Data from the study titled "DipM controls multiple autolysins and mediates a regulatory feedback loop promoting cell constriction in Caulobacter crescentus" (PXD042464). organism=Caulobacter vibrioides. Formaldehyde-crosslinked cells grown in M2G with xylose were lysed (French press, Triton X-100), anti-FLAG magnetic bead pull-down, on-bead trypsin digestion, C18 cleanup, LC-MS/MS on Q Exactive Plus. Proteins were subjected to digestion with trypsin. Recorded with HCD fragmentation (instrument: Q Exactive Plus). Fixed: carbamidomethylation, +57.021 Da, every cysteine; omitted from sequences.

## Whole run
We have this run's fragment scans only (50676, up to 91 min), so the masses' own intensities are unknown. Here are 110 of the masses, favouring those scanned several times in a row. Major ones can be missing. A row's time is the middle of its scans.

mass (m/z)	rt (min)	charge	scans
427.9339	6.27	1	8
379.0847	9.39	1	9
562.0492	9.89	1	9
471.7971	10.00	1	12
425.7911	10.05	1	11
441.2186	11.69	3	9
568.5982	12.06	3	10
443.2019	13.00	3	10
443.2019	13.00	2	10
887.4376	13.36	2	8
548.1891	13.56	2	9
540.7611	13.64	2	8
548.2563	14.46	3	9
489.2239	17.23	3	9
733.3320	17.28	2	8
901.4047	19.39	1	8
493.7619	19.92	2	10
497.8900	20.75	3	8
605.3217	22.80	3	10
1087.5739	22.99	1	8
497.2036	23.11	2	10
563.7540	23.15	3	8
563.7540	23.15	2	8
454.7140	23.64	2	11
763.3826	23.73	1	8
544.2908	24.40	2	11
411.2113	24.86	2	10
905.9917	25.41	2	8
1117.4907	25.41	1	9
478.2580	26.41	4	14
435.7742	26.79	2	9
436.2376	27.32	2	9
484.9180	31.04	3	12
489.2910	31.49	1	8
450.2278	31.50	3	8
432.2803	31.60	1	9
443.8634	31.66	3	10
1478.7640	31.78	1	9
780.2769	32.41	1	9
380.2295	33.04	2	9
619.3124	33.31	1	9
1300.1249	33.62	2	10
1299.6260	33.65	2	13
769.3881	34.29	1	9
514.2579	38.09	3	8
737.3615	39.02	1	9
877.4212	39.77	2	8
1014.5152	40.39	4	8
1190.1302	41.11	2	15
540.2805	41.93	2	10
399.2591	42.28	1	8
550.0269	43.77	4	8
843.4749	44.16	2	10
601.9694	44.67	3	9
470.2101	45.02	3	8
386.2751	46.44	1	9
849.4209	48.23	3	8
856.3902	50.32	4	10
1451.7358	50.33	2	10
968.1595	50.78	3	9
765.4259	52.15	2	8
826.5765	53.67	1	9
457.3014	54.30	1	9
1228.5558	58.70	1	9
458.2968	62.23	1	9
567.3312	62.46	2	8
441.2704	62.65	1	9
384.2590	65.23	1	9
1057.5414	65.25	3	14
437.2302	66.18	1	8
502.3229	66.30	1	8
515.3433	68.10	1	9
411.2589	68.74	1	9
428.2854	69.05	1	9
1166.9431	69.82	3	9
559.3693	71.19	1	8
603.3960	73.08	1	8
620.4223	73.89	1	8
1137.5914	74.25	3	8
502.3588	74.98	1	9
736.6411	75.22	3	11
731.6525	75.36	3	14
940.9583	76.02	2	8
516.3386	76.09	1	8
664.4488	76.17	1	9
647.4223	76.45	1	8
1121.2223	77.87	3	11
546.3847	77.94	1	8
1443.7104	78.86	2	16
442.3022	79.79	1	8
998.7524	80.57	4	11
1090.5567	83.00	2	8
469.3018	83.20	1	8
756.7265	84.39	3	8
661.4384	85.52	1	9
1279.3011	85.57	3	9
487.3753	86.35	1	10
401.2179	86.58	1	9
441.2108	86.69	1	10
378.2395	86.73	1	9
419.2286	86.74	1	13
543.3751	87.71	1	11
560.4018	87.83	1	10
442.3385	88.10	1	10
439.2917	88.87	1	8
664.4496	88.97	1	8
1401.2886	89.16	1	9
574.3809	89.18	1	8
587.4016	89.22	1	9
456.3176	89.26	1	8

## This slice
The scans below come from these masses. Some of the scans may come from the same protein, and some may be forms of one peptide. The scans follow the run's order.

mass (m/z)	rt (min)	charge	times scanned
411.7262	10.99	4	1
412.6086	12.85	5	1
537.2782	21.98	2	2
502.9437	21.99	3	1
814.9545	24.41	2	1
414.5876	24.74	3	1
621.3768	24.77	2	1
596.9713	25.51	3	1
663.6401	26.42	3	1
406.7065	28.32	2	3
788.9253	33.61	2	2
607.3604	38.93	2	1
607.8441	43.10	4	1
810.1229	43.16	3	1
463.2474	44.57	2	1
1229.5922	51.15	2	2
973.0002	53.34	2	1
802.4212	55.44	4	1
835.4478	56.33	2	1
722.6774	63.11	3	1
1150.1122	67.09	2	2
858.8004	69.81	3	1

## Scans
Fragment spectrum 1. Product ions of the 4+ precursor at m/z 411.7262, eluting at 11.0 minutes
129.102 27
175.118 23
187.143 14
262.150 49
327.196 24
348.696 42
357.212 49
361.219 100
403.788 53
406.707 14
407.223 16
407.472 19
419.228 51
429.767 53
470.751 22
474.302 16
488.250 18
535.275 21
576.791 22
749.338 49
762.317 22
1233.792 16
Peaks accounted for:
| m/z | ion |
|---|---|
| 175.118 | y1 |
| 262.150 | y2 |
| 361.219 | y3 |
| 406.707 | b7^2 |
| 407.223 | parent-H2O^4 |
| 407.472 | parent-NH3^4 |
| 470.751 | b8^2 |
| 474.302 | y4 |
| 535.275 | b9^2 |
| 576.791 | b10-H2O^2 |
Possible peptides:
1) REGRPSEKETLVSR (0.99)

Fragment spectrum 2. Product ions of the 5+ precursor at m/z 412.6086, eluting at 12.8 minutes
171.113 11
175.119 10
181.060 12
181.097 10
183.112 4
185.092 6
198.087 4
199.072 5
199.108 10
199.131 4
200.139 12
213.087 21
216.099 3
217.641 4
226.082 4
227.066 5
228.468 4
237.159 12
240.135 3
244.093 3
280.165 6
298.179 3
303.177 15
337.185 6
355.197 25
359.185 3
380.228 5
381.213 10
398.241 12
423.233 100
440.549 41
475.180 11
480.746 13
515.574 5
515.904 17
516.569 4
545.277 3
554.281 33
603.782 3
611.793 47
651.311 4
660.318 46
Peaks accounted for:
| m/z | ion |
|---|---|
| 171.113 | int. PT-CO |
| 175.119 | y1 |
| 181.097 | int. PT-H2O |
| 183.112 | b2-NH3 |
| 185.092 | int. DP-CO |
| 199.108 | int. PT |
| 200.139 | b2 |
| 213.087 | int. DP |
| 216.099 | int. QD-CO |
| 244.093 | int. QD |
| 280.165 | b3-NH3 |
| 303.177 | y2 |
| 359.185 | y5^2 |
| 380.228 | b4-H2O |
| 381.213 | b4-NH3 |
| 398.241 | b4 |
| 423.233 | y6^2 |
| 440.549 | y10^3 |
| 475.180 | int. DPDF |
| 480.746 | y7^2 |
| 545.277 | y8-H2O^2 |
| 554.281 | y8^2 |
| 611.793 | y9^2 |
| 651.311 | y10-H2O^2 |
| 660.318 | y10^2 |
Possible peptides:
1) AKPTVQDPDFDKREEQR (0.99)

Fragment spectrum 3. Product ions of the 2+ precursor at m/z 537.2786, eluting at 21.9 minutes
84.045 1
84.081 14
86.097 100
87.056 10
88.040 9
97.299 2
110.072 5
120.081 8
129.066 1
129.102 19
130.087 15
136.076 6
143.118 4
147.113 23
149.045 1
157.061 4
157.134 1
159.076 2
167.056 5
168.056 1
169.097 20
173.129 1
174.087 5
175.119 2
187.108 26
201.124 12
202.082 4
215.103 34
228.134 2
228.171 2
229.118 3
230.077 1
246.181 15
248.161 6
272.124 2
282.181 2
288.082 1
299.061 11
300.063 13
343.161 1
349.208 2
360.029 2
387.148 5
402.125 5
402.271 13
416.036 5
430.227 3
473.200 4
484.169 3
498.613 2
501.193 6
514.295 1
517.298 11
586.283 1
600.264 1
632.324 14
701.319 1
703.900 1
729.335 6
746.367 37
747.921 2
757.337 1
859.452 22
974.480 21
Peaks accounted for:
| m/z | ion |
|---|---|
| 84.081 | imm. K-NH3 |
| 86.097 | imm. L/I |
| 87.056 | imm. N |
| 88.040 | imm. D |
| 129.102 | y1-H2O |
| 130.087 | y1-NH3 |
| 147.113 | y1 |
| 187.108 | a2 |
| 201.124 | int. DI-CO |
| 202.082 | int. ND-CO |
| 215.103 | b2 |
| 228.134 | int. IN |
| 228.171 | y2-H2O |
| 229.118 | int. DI |
| 230.077 | int. ND |
| 246.181 | y2 |
| 272.124 | int. DGV |
| 288.082 | int. DDG |
| 343.161 | int. DIN |
| 387.148 | int. DDGV |
| 402.125 | int. NDDG |
| 402.271 | y4 |
| 430.227 | y8^2 |
| 517.298 | y5 |
| 632.324 | y6 |
| 729.335 | y7-NH3 |
| 746.367 | y7 |
| 859.452 | y8 |
| 974.480 | y9 |
Possible peptides:
1) VDINDDGVVK (0.99)

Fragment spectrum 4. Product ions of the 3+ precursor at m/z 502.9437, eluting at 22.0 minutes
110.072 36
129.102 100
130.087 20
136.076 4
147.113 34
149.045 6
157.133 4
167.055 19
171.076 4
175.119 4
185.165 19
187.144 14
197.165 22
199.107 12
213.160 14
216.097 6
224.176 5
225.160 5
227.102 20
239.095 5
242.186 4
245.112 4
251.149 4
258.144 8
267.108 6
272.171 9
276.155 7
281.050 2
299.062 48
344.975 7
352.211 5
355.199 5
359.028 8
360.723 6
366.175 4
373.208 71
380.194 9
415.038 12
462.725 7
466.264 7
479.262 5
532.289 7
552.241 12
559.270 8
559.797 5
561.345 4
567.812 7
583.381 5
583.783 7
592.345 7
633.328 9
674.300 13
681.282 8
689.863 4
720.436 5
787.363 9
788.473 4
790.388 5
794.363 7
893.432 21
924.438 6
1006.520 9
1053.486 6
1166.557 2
Peaks accounted for:
| m/z | ion |
|---|---|
| 110.072 | imm. H |
| 129.102 | y1-H2O |
| 130.087 | y1-NH3 |
| 147.113 | y1 |
| 224.176 | b2-H2O |
| 225.160 | b2-NH3 |
| 242.186 | b2 |
| 258.144 | y2-H2O |
| 276.155 | y2 |
| 352.211 | b6-NH3^2 |
| 355.199 | y3-H2O |
| 360.723 | b6^2 |
| 366.175 | int. HLD |
| 373.208 | y3 |
| 380.194 | int. IEH |
| 462.725 | y8^2 |
| 466.264 | b8-NH3^2 |
| 479.262 | int. VIEH |
| 559.270 | y5 |
| 567.812 | b10^2 |
| 583.381 | b5 |
| 583.783 | y10^2 |
| 633.328 | y11^2 |
| 674.300 | y6 |
| 689.863 | y12^2 |
| 720.436 | b6 |
| 924.438 | y8 |
| 1053.486 | y9 |
| 1166.557 | y10 |
Possible peptides:
1) KIVIEHLDADPEK (0.99)

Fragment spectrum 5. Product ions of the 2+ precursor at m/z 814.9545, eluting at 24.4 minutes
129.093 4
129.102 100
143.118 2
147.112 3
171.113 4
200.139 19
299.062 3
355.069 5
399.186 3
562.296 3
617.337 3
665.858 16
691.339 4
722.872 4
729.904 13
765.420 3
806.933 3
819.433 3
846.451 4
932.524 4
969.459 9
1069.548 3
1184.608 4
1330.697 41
Peaks accounted for:
| m/z | ion |
|---|---|
| 129.102 | y1-H2O |
| 143.118 | a2 |
| 147.112 | y1 |
| 171.113 | b2 |
| 399.186 | int. PSDV |
| 562.296 | y5 |
| 617.337 | y11^2 |
| 665.858 | y12^2 |
| 691.339 | y6 |
| 729.904 | y13^2 |
| 765.420 | y14^2 |
| 819.433 | y7 |
| 932.524 | y8 |
| 1330.697 | y12 |
Possible peptides:
1) VAKPSDVLKEGQMVK (0.99)

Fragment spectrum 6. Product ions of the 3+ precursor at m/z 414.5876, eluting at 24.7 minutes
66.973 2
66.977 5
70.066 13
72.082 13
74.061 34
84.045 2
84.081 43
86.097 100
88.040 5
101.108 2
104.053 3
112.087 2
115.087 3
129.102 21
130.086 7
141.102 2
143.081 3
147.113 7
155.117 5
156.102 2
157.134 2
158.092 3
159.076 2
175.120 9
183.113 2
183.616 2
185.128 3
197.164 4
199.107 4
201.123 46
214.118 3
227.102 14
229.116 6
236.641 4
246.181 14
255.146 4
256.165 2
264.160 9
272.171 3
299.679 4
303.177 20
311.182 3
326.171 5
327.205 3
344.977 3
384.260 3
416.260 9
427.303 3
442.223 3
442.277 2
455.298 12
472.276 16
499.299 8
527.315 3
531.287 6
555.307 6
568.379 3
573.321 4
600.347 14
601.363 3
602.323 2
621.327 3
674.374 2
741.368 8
Peaks accounted for:
| m/z | ion |
|---|---|
| 70.066 | imm. P |
| 72.082 | imm. V |
| 74.061 | y1^2 |
| 84.045 | imm. E-H2O |
| 84.081 | imm. K-NH3 |
| 86.097 | imm. L/I |
| 101.108 | a1 |
| 115.087 | int. AA-CO |
| 129.102 | y1-H2O |
| 130.086 | y1-NH3 |
| 143.081 | int. AA |
| 147.113 | y1 |
| 157.134 | int. LA-CO |
| 185.128 | int. LA |
| 199.107 | int. TP |
| 201.123 | int. EV-CO |
| 214.118 | int. AAA |
| 227.102 | int. PE |
| 229.116 | int. EV |
| 236.641 | y4^2 |
| 246.181 | y2 |
| 256.165 | int. LAA |
| 326.171 | int. PEV |
| 327.205 | int. LAAA |
| 384.260 | b4 |
| 427.303 | a5 |
| 455.298 | b5 |
| 472.276 | y4 |
| 555.307 | y5-H2O |
| 568.379 | b6 |
| 573.321 | y5 |
| 674.374 | y6 |
Possible peptides:
1) KLAAALTTPEVK (0.99)

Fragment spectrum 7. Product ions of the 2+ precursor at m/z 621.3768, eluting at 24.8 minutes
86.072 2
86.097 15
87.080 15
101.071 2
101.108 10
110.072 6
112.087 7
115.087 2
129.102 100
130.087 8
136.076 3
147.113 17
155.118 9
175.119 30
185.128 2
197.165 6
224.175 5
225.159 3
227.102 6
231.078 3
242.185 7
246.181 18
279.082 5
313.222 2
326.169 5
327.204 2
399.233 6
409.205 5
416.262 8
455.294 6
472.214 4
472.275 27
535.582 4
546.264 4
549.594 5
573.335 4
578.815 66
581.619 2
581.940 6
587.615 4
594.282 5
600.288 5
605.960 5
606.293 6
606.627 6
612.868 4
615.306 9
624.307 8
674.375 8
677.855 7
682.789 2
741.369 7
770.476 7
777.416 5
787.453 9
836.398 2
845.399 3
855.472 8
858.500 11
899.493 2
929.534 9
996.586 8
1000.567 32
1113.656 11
Same neutral mass as scan 6, at another charge and at about the same time. Shared peaks include scan 6's b5, y1, y2, y4, y5 and y6.
Peaks accounted for:
| m/z | ion |
|---|---|
| 86.097 | imm. L/I |
| 101.108 | a1 |
| 129.102 | y1-H2O |
| 130.087 | y1-NH3 |
| 147.113 | y1 |
| 224.175 | b2-H2O |
| 225.159 | b2-NH3 |
| 242.185 | b2 |
| 246.181 | y2 |
| 313.222 | b3 |
| 326.169 | int. PEV |
| 327.204 | int. LAAA |
| 455.294 | b5 |
| 472.275 | y4 |
| 573.335 | y5 |
| 612.868 | parent-NH3^2 |
| 674.375 | y6 |
| 770.476 | b8 |
| 787.453 | y7 |
| 858.500 | y8 |
| 929.534 | y9 |
| 996.586 | b10 |
| 1000.567 | y10 |
| 1113.656 | y11 |
Possible peptides:
1) KLAAALTTPEVK (0.99)

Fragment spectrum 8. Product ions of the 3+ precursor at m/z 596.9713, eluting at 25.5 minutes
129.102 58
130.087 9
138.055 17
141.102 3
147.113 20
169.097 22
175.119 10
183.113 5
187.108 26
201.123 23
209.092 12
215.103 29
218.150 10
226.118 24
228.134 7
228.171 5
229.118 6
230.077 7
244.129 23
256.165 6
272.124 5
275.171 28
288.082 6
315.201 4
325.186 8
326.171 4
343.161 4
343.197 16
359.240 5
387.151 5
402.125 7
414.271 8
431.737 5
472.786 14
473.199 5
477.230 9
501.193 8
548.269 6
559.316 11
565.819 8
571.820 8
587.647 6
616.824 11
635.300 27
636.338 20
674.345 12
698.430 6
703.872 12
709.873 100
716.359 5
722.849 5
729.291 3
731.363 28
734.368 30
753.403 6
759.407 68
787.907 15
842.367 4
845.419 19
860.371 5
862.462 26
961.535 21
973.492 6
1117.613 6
Compared with scan 3, the neutral mass is about 715.35 Da heavier. Recurring here: that scan's b2 and y1. Shifted by that mass, divided by the ion's charge: scan 3's y2 to 961.535 (y10 here), y4 to 1117.613 (y12 here), y8^2 to 787.907 (y16^2 here).
Peaks accounted for:
| m/z | ion |
|---|---|
| 129.102 | y1-H2O |
| 130.087 | y1-NH3 |
| 147.113 | y1 |
| 187.108 | a2 |
| 201.123 | y2-NH3 |
| 215.103 | b2 |
| 218.150 | y2 |
| 228.134 | int. IN |
| 228.171 | int. VK |
| 229.118 | int. DI |
| 230.077 | int. ND |
| 256.165 | int. GVV |
| 272.124 | int. DGV |
| 275.171 | y3 |
| 288.082 | int. DDG |
| 315.201 | int. KVS |
| 343.161 | int. DIN |
| 387.151 | int. DDGV |
| 402.125 | int. NDDG |
| 414.271 | int. VKVS |
| 431.737 | y9^2 |
| 477.230 | y5 |
| 548.269 | y6 |
| 559.316 | y12^2 |
| 616.824 | y13^2 |
| 635.300 | y7 |
| 674.345 | y14^2 |
| 716.359 | y8-H2O |
| 722.849 | y15-NH3^2 |
| 731.363 | y15^2 |
| 734.368 | y8 |
| 787.907 | y16^2 |
| 845.419 | y17^2 |
| 862.462 | y9 |
| 961.535 | y10 |
| 1117.613 | y12 |
Possible peptides:
1) VDINDDGVVKVSASDGAK (0.99)

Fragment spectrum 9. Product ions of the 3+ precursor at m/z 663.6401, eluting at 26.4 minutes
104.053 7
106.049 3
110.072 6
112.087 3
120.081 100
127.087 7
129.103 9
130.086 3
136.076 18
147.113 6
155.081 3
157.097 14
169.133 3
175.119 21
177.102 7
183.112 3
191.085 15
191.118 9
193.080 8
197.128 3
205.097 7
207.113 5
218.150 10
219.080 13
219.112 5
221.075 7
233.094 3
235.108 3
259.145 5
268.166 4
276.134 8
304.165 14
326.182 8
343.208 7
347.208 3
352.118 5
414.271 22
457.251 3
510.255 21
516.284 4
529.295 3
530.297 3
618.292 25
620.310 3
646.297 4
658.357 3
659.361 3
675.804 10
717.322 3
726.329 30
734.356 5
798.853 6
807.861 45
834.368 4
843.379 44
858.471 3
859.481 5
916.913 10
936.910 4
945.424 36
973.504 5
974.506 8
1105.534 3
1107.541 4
Peaks accounted for:
| m/z | ion |
|---|---|
| 112.087 | imm. R-NH3 |
| 120.081 | imm. F |
| 129.103 | a2 |
| 136.076 | imm. Y |
| 157.097 | b2 |
| 175.119 | y1 |
| 177.102 | int. GF-CO |
| 191.118 | int. FA-CO |
| 205.097 | int. GF |
| 207.113 | int. AY-CO |
| 219.112 | int. FA |
| 235.108 | int. AY |
| 276.134 | int. GFA |
| 304.165 | b3 |
| 326.182 | y3-NH3 |
| 343.208 | y3 |
| 457.251 | y4 |
| 510.255 | y8^2 |
| 618.292 | y10^2 |
| 620.310 | y5 |
| 675.804 | y11^2 |
| 726.329 | y12^2 |
| 734.356 | y6 |
| 798.853 | y13-H2O^2 |
| 807.861 | y13^2 |
| 834.368 | y14-H2O^2 |
| 843.379 | y14^2 |
| 916.913 | y15^2 |
| 936.910 | y16-NH3^2 |
| 945.424 | y16^2 |
Possible peptides:
1) VGFAYTDTDRENYNPAR (0.99)

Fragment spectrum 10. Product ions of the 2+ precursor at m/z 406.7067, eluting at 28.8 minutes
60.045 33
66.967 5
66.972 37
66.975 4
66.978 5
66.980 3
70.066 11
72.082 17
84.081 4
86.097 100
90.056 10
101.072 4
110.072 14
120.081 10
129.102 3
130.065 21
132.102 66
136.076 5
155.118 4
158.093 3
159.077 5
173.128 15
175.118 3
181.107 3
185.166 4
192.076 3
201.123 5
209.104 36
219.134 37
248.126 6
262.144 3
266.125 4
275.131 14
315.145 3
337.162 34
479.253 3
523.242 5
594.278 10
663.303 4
Peaks accounted for:
| m/z | ion |
|---|---|
| 60.045 | imm. S |
| 86.097 | imm. L/I |
| 101.072 | imm. Q |
| 110.072 | imm. H |
| 132.102 | y1 |
| 159.077 | int. AS |
| 181.107 | a2 |
| 201.123 | y2-H2O |
| 209.104 | b2 |
| 219.134 | y2 |
| 266.125 | int. HQ |
| 315.145 | int. QW |
| 337.162 | b3 |
| 523.242 | b4 |
| 594.278 | b5 |
| 663.303 | b6-H2O |
Possible peptides:
1) AHQWASL (0.98)

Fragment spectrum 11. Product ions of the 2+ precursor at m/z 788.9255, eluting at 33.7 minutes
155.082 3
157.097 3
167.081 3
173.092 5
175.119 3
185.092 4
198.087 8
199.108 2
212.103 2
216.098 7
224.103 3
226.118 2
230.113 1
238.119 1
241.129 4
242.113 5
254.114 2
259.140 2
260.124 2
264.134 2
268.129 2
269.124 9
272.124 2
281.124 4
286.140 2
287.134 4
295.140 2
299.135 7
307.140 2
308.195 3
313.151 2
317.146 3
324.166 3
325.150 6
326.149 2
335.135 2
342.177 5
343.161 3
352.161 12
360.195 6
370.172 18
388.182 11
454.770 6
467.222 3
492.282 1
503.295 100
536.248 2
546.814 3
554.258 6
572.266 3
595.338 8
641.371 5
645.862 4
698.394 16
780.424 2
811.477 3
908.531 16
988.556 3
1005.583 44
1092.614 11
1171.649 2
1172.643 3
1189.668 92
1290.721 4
Peaks accounted for:
| m/z | ion |
|---|---|
| 155.082 | int. GP |
| 157.097 | int. PS-CO |
| 167.081 | int. PS-H2O |
| 173.092 | int. AT |
| 175.119 | y1 |
| 185.092 | int. PS |
| 198.087 | b3-H2O |
| 199.108 | int. TP |
| 216.098 | b3 |
| 226.118 | int. GPA |
| 242.113 | int. SAT-H2O |
| 259.140 | a4 |
| 260.124 | int. SAT |
| 268.129 | int. TPS-H2O |
| 269.124 | b4-H2O |
| 286.140 | int. TPS |
| 287.134 | b4 |
| 308.195 | int. PPI |
| 317.146 | int. GSAT |
| 360.195 | y3 |
| 370.172 | b5-H2O |
| 388.182 | b5 |
| 454.770 | y9^2 |
| 467.222 | b6-H2O |
| 492.282 | int. PSPPI |
| 503.295 | y10^2 |
| 546.814 | y11^2 |
| 554.258 | b7-H2O |
| 572.266 | b7 |
| 595.338 | y12^2 |
| 641.371 | y6 |
| 645.862 | y13^2 |
| 698.394 | y7 |
| 811.477 | y8 |
| 908.531 | y9 |
| 988.556 | y10-NH3 |
| 1005.583 | y10 |
| 1092.614 | y11 |
| 1171.649 | y12-H2O |
| 1172.643 | y12-NH3 |
| 1189.668 | y12 |
| 1290.721 | y13 |
Possible peptides:
1) AGSATPSPPIGPALGQR (0.99)

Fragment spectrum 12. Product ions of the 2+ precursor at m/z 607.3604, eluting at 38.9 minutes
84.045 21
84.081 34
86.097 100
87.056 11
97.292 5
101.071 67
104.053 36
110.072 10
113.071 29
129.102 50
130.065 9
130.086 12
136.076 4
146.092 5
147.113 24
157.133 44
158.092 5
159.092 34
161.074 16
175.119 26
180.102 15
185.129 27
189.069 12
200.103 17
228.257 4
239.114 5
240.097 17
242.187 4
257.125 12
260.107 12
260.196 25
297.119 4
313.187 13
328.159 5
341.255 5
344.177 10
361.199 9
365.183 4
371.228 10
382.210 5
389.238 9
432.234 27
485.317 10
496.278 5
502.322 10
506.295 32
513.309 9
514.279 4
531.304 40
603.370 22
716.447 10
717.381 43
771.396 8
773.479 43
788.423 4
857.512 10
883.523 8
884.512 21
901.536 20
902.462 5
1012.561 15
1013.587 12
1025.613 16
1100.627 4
Peaks accounted for:
| m/z | ion |
|---|---|
| 84.045 | imm. E-H2O |
| 84.081 | imm. K-NH3 |
| 86.097 | imm. L/I |
| 101.071 | imm. Q |
| 129.102 | y1-H2O |
| 130.086 | y1-NH3 |
| 147.113 | y1 |
| 157.133 | a2 |
| 185.129 | b2 |
| 260.196 | y2 |
| 313.187 | b3 |
| 328.159 | int. AQQ |
| 371.228 | y3-H2O |
| 389.238 | y3 |
| 502.322 | y4 |
| 506.295 | y9-H2O^2 |
| 603.370 | y5 |
| 716.447 | y6 |
| 773.479 | y7 |
| 883.523 | y8-H2O |
| 884.512 | y8-NH3 |
| 901.536 | y8 |
| 1012.561 | y9-NH3 |
| 1100.627 | y10 |
Possible peptides:
1) LAQQGLTLEIK (0.99)
Likely co-fragmented peptide: KIVSDGNGM[Oxidation]NAWVAWR/3 at m/z 607.30, with y1 175.119, b2 242.187, b3 341.255, y2 361.199, y3 432.234, y4 531.304, y5 717.381, b8 771.396, y6 788.423, y7 902.462

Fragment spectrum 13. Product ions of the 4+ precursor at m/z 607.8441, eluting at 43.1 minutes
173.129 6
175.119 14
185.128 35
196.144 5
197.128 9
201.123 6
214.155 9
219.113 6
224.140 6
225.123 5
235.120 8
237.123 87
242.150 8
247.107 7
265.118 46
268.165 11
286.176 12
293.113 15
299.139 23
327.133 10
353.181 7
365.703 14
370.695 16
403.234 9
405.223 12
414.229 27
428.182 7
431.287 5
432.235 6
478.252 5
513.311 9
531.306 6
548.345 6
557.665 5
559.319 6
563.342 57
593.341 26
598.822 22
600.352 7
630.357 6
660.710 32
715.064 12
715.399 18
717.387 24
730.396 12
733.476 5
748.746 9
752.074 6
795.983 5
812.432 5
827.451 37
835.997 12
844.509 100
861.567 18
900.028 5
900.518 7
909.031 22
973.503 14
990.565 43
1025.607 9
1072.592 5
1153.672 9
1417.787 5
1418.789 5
Peaks accounted for:
| m/z | ion |
|---|---|
| 175.119 | y1 |
| 185.128 | b2 |
| 197.128 | int. PV |
| 235.120 | int. PH |
| 237.123 | int. TY-CO |
| 247.107 | int. TY-H2O |
| 265.118 | int. TY |
| 268.165 | b3-H2O |
| 286.176 | b3 |
| 293.113 | int. YE |
| 299.139 | int. YY-CO |
| 327.133 | int. YY |
| 365.703 | y6^2 |
| 405.223 | y7-H2O^2 |
| 414.229 | y7^2 |
| 428.182 | int. TYY |
| 563.342 | y15^3 |
| 593.341 | y5 |
| 660.710 | y17^3 |
| 715.064 | y18^3 |
| 715.399 | y18^3+i |
| 730.396 | y6 |
| 748.746 | y19^3 |
| 795.983 | y14^2 |
| 827.451 | y7 |
| 835.997 | y15-NH3^2 |
| 844.509 | y15^2 |
| 900.028 | y16-H2O^2 |
| 900.518 | y16-NH3^2 |
| 909.031 | y16^2 |
| 990.565 | y17^2 |
Possible peptides:
1) ALTYYEPGLRPVLKPHGFLTR (0.99)

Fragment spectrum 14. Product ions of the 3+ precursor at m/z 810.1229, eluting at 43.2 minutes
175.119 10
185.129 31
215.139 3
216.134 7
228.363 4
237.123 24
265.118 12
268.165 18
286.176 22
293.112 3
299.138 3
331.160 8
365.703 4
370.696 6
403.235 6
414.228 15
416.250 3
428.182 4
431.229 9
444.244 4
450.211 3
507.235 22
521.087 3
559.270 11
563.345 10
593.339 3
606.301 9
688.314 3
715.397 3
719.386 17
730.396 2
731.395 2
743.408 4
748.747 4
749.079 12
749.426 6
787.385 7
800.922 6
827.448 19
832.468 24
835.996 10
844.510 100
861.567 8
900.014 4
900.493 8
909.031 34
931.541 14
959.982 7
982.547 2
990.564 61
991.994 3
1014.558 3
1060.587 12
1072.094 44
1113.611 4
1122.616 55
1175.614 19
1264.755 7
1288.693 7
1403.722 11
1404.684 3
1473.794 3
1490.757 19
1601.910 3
The same neutral mass as scan 13, at another charge and at about the same time. Shared peaks include scan 13's y6, y6^2, y7, y7^2, y15^2, y16^2, y17^2 and y19^3.
Peaks accounted for:
| m/z | ion |
|---|---|
| 175.119 | y1 |
| 185.129 | b2 |
| 215.139 | int. LT |
| 237.123 | int. TY-CO |
| 265.118 | int. TY |
| 268.165 | b3-H2O |
| 286.176 | b3 |
| 293.112 | int. YE |
| 365.703 | y6^2 |
| 414.228 | y7^2 |
| 428.182 | int. TYY |
| 431.229 | b4-H2O |
| 593.339 | y5 |
| 730.396 | y6 |
| 748.747 | y19^3 |
| 827.448 | y7 |
| 835.996 | y15-NH3^2 |
| 844.510 | y15^2 |
| 909.031 | y16^2 |
| 990.564 | y17^2 |
| 1072.094 | y18^2 |
| 1113.611 | y19-H2O^2 |
| 1122.616 | y19^2 |
| 1264.755 | y11 |
| 1473.794 | b13 |
| 1601.910 | b14 |
Possible peptides:
1) ALTYYEPGLRPVLKPHGFLTR (0.99)

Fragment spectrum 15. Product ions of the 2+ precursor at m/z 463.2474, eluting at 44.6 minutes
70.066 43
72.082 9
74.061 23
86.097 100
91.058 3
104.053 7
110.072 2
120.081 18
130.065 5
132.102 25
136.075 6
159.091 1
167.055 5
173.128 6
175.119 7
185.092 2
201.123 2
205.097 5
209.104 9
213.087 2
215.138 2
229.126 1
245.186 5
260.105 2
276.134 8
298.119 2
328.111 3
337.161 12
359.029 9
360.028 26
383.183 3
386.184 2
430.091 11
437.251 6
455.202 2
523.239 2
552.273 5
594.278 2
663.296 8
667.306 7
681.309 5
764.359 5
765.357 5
Against scan 10, the neutral mass is about 113.08 Da heavier. Recurring here: scan 10's b2, b3, b4, b5 and y1.
Peaks accounted for:
| m/z | ion |
|---|---|
| 86.097 | imm. L/I |
| 110.072 | imm. H |
| 132.102 | y1 |
| 159.091 | imm. W |
| 173.128 | int. SL-CO |
| 201.123 | int. SL |
| 209.104 | b2 |
| 245.186 | y2 |
| 337.161 | b3 |
| 386.184 | int. QWA |
| 523.239 | b4 |
| 594.278 | b5 |
| 663.296 | b6-H2O |
| 681.309 | b6 |
Possible peptides:
1) AHQWASLL (0.99)

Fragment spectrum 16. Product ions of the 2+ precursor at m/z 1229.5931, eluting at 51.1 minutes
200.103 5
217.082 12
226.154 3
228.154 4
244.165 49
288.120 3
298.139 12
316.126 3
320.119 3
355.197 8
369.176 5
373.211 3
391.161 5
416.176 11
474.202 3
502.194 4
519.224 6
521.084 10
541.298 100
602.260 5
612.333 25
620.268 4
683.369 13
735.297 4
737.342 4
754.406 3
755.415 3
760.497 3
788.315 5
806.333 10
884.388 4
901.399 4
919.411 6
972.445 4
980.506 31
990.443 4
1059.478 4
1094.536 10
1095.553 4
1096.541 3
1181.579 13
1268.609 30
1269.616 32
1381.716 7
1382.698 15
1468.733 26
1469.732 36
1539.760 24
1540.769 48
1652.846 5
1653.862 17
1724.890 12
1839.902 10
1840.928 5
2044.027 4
Peaks accounted for:
| m/z | ion |
|---|---|
| 200.103 | int. AQ |
| 217.082 | b2 |
| 226.154 | y2-H2O |
| 244.165 | y2 |
| 288.120 | b3 |
| 298.139 | int. PEA |
| 355.197 | y3-H2O |
| 369.176 | int. PEAA |
| 373.211 | y3 |
| 391.161 | int. GFDA |
| 416.176 | b4 |
| 541.298 | y5 |
| 602.260 | b6-H2O |
| 612.333 | y6 |
| 620.268 | b6 |
| 683.369 | y7 |
| 735.297 | b7 |
| 754.406 | y8 |
| 788.315 | b8-H2O |
| 806.333 | b8 |
| 901.399 | b9-H2O |
| 919.411 | b9 |
| 972.445 | b10-H2O |
| 980.506 | y10 |
| 990.443 | b10 |
| 1059.478 | b11-H2O |
| 1094.536 | y11 |
| 1181.579 | y12 |
| 1268.609 | y13 |
| 1269.616 | y13+i |
| 1381.716 | y14 |
| 1468.733 | y15 |
| 1469.732 | y15+i |
| 1539.760 | y16 |
| 1652.846 | y17 |
Possible peptides:
1) TDAQGFDALASLSSNPEAAAPAEPK (0.99)

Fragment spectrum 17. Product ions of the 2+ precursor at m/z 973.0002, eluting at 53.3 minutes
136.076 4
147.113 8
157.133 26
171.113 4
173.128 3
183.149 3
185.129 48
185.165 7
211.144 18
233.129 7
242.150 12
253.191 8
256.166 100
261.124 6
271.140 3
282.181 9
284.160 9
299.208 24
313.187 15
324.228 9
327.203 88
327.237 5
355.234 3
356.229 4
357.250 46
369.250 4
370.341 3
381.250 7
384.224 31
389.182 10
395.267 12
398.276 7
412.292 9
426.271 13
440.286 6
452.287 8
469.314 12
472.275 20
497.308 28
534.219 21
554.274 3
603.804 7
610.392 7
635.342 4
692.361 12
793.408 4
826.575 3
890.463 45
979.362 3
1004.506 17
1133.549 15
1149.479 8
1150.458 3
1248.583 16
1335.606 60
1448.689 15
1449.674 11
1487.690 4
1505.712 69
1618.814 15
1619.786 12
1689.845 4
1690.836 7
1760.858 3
Peaks accounted for:
| m/z | ion |
|---|---|
| 136.076 | imm. Y |
| 147.113 | y1 |
| 157.133 | a2 |
| 171.113 | int. LG |
| 183.149 | int. PL-CO |
| 185.129 | b2 |
| 211.144 | int. PL |
| 242.150 | int. ALG |
| 256.166 | b3 |
| 299.208 | a4 |
| 313.187 | int. AALG |
| 327.203 | b4 |
| 355.234 | int. ALGL |
| 357.250 | y3 |
| 369.250 | int. IAAL |
| 412.292 | a5 |
| 440.286 | b5 |
| 469.314 | a6 |
| 472.275 | y4 |
| 497.308 | b6 |
| 534.219 | int. PTGYD |
| 610.392 | b7 |
| 635.342 | y5 |
| 692.361 | y6 |
| 793.408 | y7 |
| 890.463 | y8 |
| 1004.506 | y9 |
| 1133.549 | y10 |
| 1248.583 | y11 |
| 1335.606 | y12 |
| 1448.689 | y13 |
| 1487.690 | y14-H2O |
| 1505.712 | y14 |
| 1689.845 | y16 |
| 1690.836 | y16+i |
| 1760.858 | y17 |
Possible peptides:
1) AIAALGLSDENPTGYDPLK (0.99)

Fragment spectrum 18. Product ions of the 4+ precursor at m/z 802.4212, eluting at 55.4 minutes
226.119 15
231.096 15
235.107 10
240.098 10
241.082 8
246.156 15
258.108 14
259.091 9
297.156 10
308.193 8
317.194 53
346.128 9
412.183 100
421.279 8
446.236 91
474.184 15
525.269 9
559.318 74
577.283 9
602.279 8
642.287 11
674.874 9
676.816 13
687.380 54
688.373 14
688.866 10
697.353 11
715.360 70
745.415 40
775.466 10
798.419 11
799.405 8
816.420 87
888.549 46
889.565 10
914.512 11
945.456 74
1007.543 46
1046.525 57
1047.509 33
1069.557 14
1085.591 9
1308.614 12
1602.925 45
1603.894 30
Peaks accounted for:
| m/z | ion |
|---|---|
| 226.119 | int. PGA |
| 231.096 | int. TE |
| 240.098 | int. EQ-H2O |
| 241.082 | int. EE-H2O |
| 246.156 | y2 |
| 258.108 | int. EQ |
| 259.091 | int. EE |
| 297.156 | int. PGAA |
| 317.194 | y3 |
| 346.128 | b3 |
| 412.183 | int. PGAAD |
| 421.279 | int. PPIL |
| 446.236 | y4 |
| 474.184 | b4 |
| 559.318 | y5 |
| 602.279 | b5 |
| 687.380 | y6 |
| 688.866 | b12^2 |
| 697.353 | b6-H2O |
| 715.360 | b6 |
| 745.415 | b13^2 |
| 798.419 | y7-H2O |
| 799.405 | y7-NH3 |
| 816.420 | y7 |
| 914.512 | b17^2 |
| 945.456 | y8 |
| 1007.543 | b19^2 |
| 1046.525 | y9 |
| 1069.557 | b9 |
| 1308.614 | y11 |
| 1602.925 | b14 |
Possible peptides:
1) SEEQKLPKEPPILLPGAADFTEEQIEAAR (0.99)

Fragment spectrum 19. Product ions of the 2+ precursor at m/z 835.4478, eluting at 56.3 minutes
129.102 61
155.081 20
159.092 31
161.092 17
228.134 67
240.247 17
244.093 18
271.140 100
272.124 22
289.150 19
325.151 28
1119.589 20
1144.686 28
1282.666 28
Peaks accounted for:
| m/z | ion |
|---|---|
| 159.092 | imm. W |
| 161.092 | y2 |
| 228.134 | int. AGV |
| 271.140 | y3-H2O |
| 272.124 | y3-NH3 |
| 289.150 | y3 |
| 1282.666 | b11 |
Possible peptides:
1) QKILEWLNEAGVQAA (0.60)
2) none of these (0.40)

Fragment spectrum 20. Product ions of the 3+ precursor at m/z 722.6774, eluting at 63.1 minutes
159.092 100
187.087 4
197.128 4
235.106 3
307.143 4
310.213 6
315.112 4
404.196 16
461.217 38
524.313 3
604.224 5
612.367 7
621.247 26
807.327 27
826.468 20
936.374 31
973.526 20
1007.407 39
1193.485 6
Peaks accounted for:
| m/z | ion |
|---|---|
| 159.092 | imm. W |
| 197.128 | int. PV |
| 307.143 | y2 |
| 310.213 | int. PVL |
| 315.112 | int. CGP |
| 404.196 | y3 |
| 461.217 | y4 |
| 604.224 | y5-NH3 |
| 612.367 | b6 |
| 621.247 | y5 |
| 807.327 | y6 |
| 826.468 | b8 |
| 936.374 | y7 |
| 973.526 | b9 |
| 1007.407 | y8 |
| 1193.485 | y9 |
Possible peptides:
1) SSKPVLVDFWAEWCGPCK (0.99)

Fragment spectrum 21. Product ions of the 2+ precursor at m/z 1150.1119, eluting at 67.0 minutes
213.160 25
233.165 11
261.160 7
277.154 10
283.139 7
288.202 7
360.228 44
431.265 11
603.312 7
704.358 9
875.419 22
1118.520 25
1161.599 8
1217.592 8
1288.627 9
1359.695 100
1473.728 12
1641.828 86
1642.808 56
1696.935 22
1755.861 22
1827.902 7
Peaks accounted for:
| m/z | ion |
|---|---|
| 213.160 | b2 |
| 233.165 | int. FI-CO |
| 261.160 | int. FI |
| 283.139 | int. ANP |
| 288.202 | y2 |
| 360.228 | b3 |
| 431.265 | int. VFIA |
| 603.312 | y5 |
| 704.358 | y6 |
| 1161.599 | y10 |
| 1359.695 | y12 |
| 1473.728 | y13 |
| 1641.828 | y15 |
| 1696.935 | b16 |
| 1755.861 | y16 |
Possible peptides:
1) LVFIANPANPTGTWLTGEEIR (0.99)
Likely co-fragmented peptide: AAEPYGYFLAVGWPSGSDVASR/2 at m/z 1150.56, with y9 875.419, y11 1118.520, y12 1217.592, y13 1288.627

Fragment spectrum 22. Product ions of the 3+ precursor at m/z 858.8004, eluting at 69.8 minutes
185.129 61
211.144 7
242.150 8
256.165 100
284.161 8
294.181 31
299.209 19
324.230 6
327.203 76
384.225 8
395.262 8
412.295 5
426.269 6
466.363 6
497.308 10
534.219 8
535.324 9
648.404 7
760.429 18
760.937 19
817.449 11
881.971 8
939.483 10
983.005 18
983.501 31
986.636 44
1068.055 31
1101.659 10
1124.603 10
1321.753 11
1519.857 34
Relative to scan 17, this peptide measures about 629.39 Da heavier. Shared peaks include that scan's b2, b3, b4 and b6. Moved by the same mass: that scan's y3 to 986.636 (y9 here), y4 to 1101.659 (y10 here), y6 to 1321.753 (y12 here), y8 to 1519.857 (y14 here).
Peaks accounted for:
| m/z | ion |
|---|---|
| 185.129 | b2 |
| 211.144 | int. PL |
| 242.150 | int. ALG |
| 256.165 | b3 |
| 294.181 | y2 |
| 299.209 | a4 |
| 327.203 | b4 |
| 412.295 | int. LKLG |
| 497.308 | b6 |
| 534.219 | int. PTGYD |
| 535.324 | y5 |
| 648.404 | y6 |
| 760.429 | y14^2 |
| 760.937 | y14^2+i |
| 817.449 | y15^2 |
| 881.971 | y16^2 |
| 939.483 | y17^2 |
| 983.005 | y18^2 |
| 983.501 | y18^2+i |
| 986.636 | y9 |
| 1068.055 | y20^2 |
| 1101.659 | y10 |
| 1124.603 | y21^2 |
| 1321.753 | y12 |
| 1519.857 | y14 |
Possible peptides:
1) AIAALGLSDENPTGYDPLKLGAIFK (0.99)

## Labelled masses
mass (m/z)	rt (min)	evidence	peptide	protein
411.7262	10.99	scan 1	REGRPSEKETLVSR	pnp
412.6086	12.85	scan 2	AKPTVQDPDFDKREEQR	Uncharacterized protein (A0A0H3C6P2)
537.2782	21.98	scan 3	VDINDDGVVK	pnp
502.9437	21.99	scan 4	KIVIEHLDADPEK	acpP
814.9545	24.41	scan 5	VAKPSDVLKEGQMVK	pnp
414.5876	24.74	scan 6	KLAAALTTPEVK	Lipoprotein (A0A0H3CD03)
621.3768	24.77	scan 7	KLAAALTTPEVK	Lipoprotein (A0A0H3CD03)
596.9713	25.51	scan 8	VDINDDGVVKVSASDGAK	pnp
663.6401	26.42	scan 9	VGFAYTDTDRENYNPAR	Vitamin B12 receptor (A0A0H3C7I0)
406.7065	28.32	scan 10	AHQWASL	Uncharacterized protein (A0A0H3C6P2)
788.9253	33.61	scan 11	AGSATPSPPIGPALGQR	rplK
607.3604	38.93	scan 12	LAQQGLTLEIK	Lipoprotein (A0A0H3CD03)
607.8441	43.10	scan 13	ALTYYEPGLRPVLKPHGFLTR	rpsI
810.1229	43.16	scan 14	ALTYYEPGLRPVLKPHGFLTR	rpsI
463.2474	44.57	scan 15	AHQWASLL	Uncharacterized protein (A0A0H3C6P2)
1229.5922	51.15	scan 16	TDAQGFDALASLSSNPEAAAPAEPK	rpsI
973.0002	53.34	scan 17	AIAALGLSDENPTGYDPLK	pnp
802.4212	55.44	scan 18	SEEQKLPKEPPILLPGAADFTEEQIEAAR	engB
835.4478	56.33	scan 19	QKILEWLNEAGVQAA (uncertain)	Thioredoxin (A0A0H3CDN9), if the peptide is right
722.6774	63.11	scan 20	SSKPVLVDFWAEWCGPCK	Thioredoxin (A0A0H3CDN9)
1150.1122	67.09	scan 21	LVFIANPANPTGTWLTGEEIR	hisC1
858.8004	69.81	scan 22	AIAALGLSDENPTGYDPLKLGAIFK	pnp

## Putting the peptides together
- Scans 1, 3, 5, 8, 17 and 22: 6 peptides of Polyribonucleotide nucleotidyltransferase (pnp, B8GWZ0). These scans cover residues 80-93, 276-300, 589-606 and 661-675 of its 712 residues.
- Scans 2, 10 and 15: 3 peptides of Uncharacterized protein (CCNA_00375, A0A0H3C6P2). These scans cover residues 29-45 and 121-128 of its 129 residues.
- Scans 6, 7 and 12: 2 peptides of Lipoprotein (CCNA_02747, A0A0H3CD03). These scans cover residues 55-65 and 244-255 of its 270 residues.
- Scans 13, 14 and 16: 2 peptides of Small ribosomal subunit protein uS9 (rpsI, B8H554). These scans cover residues 2-26 and 113-133 of its 157 residues.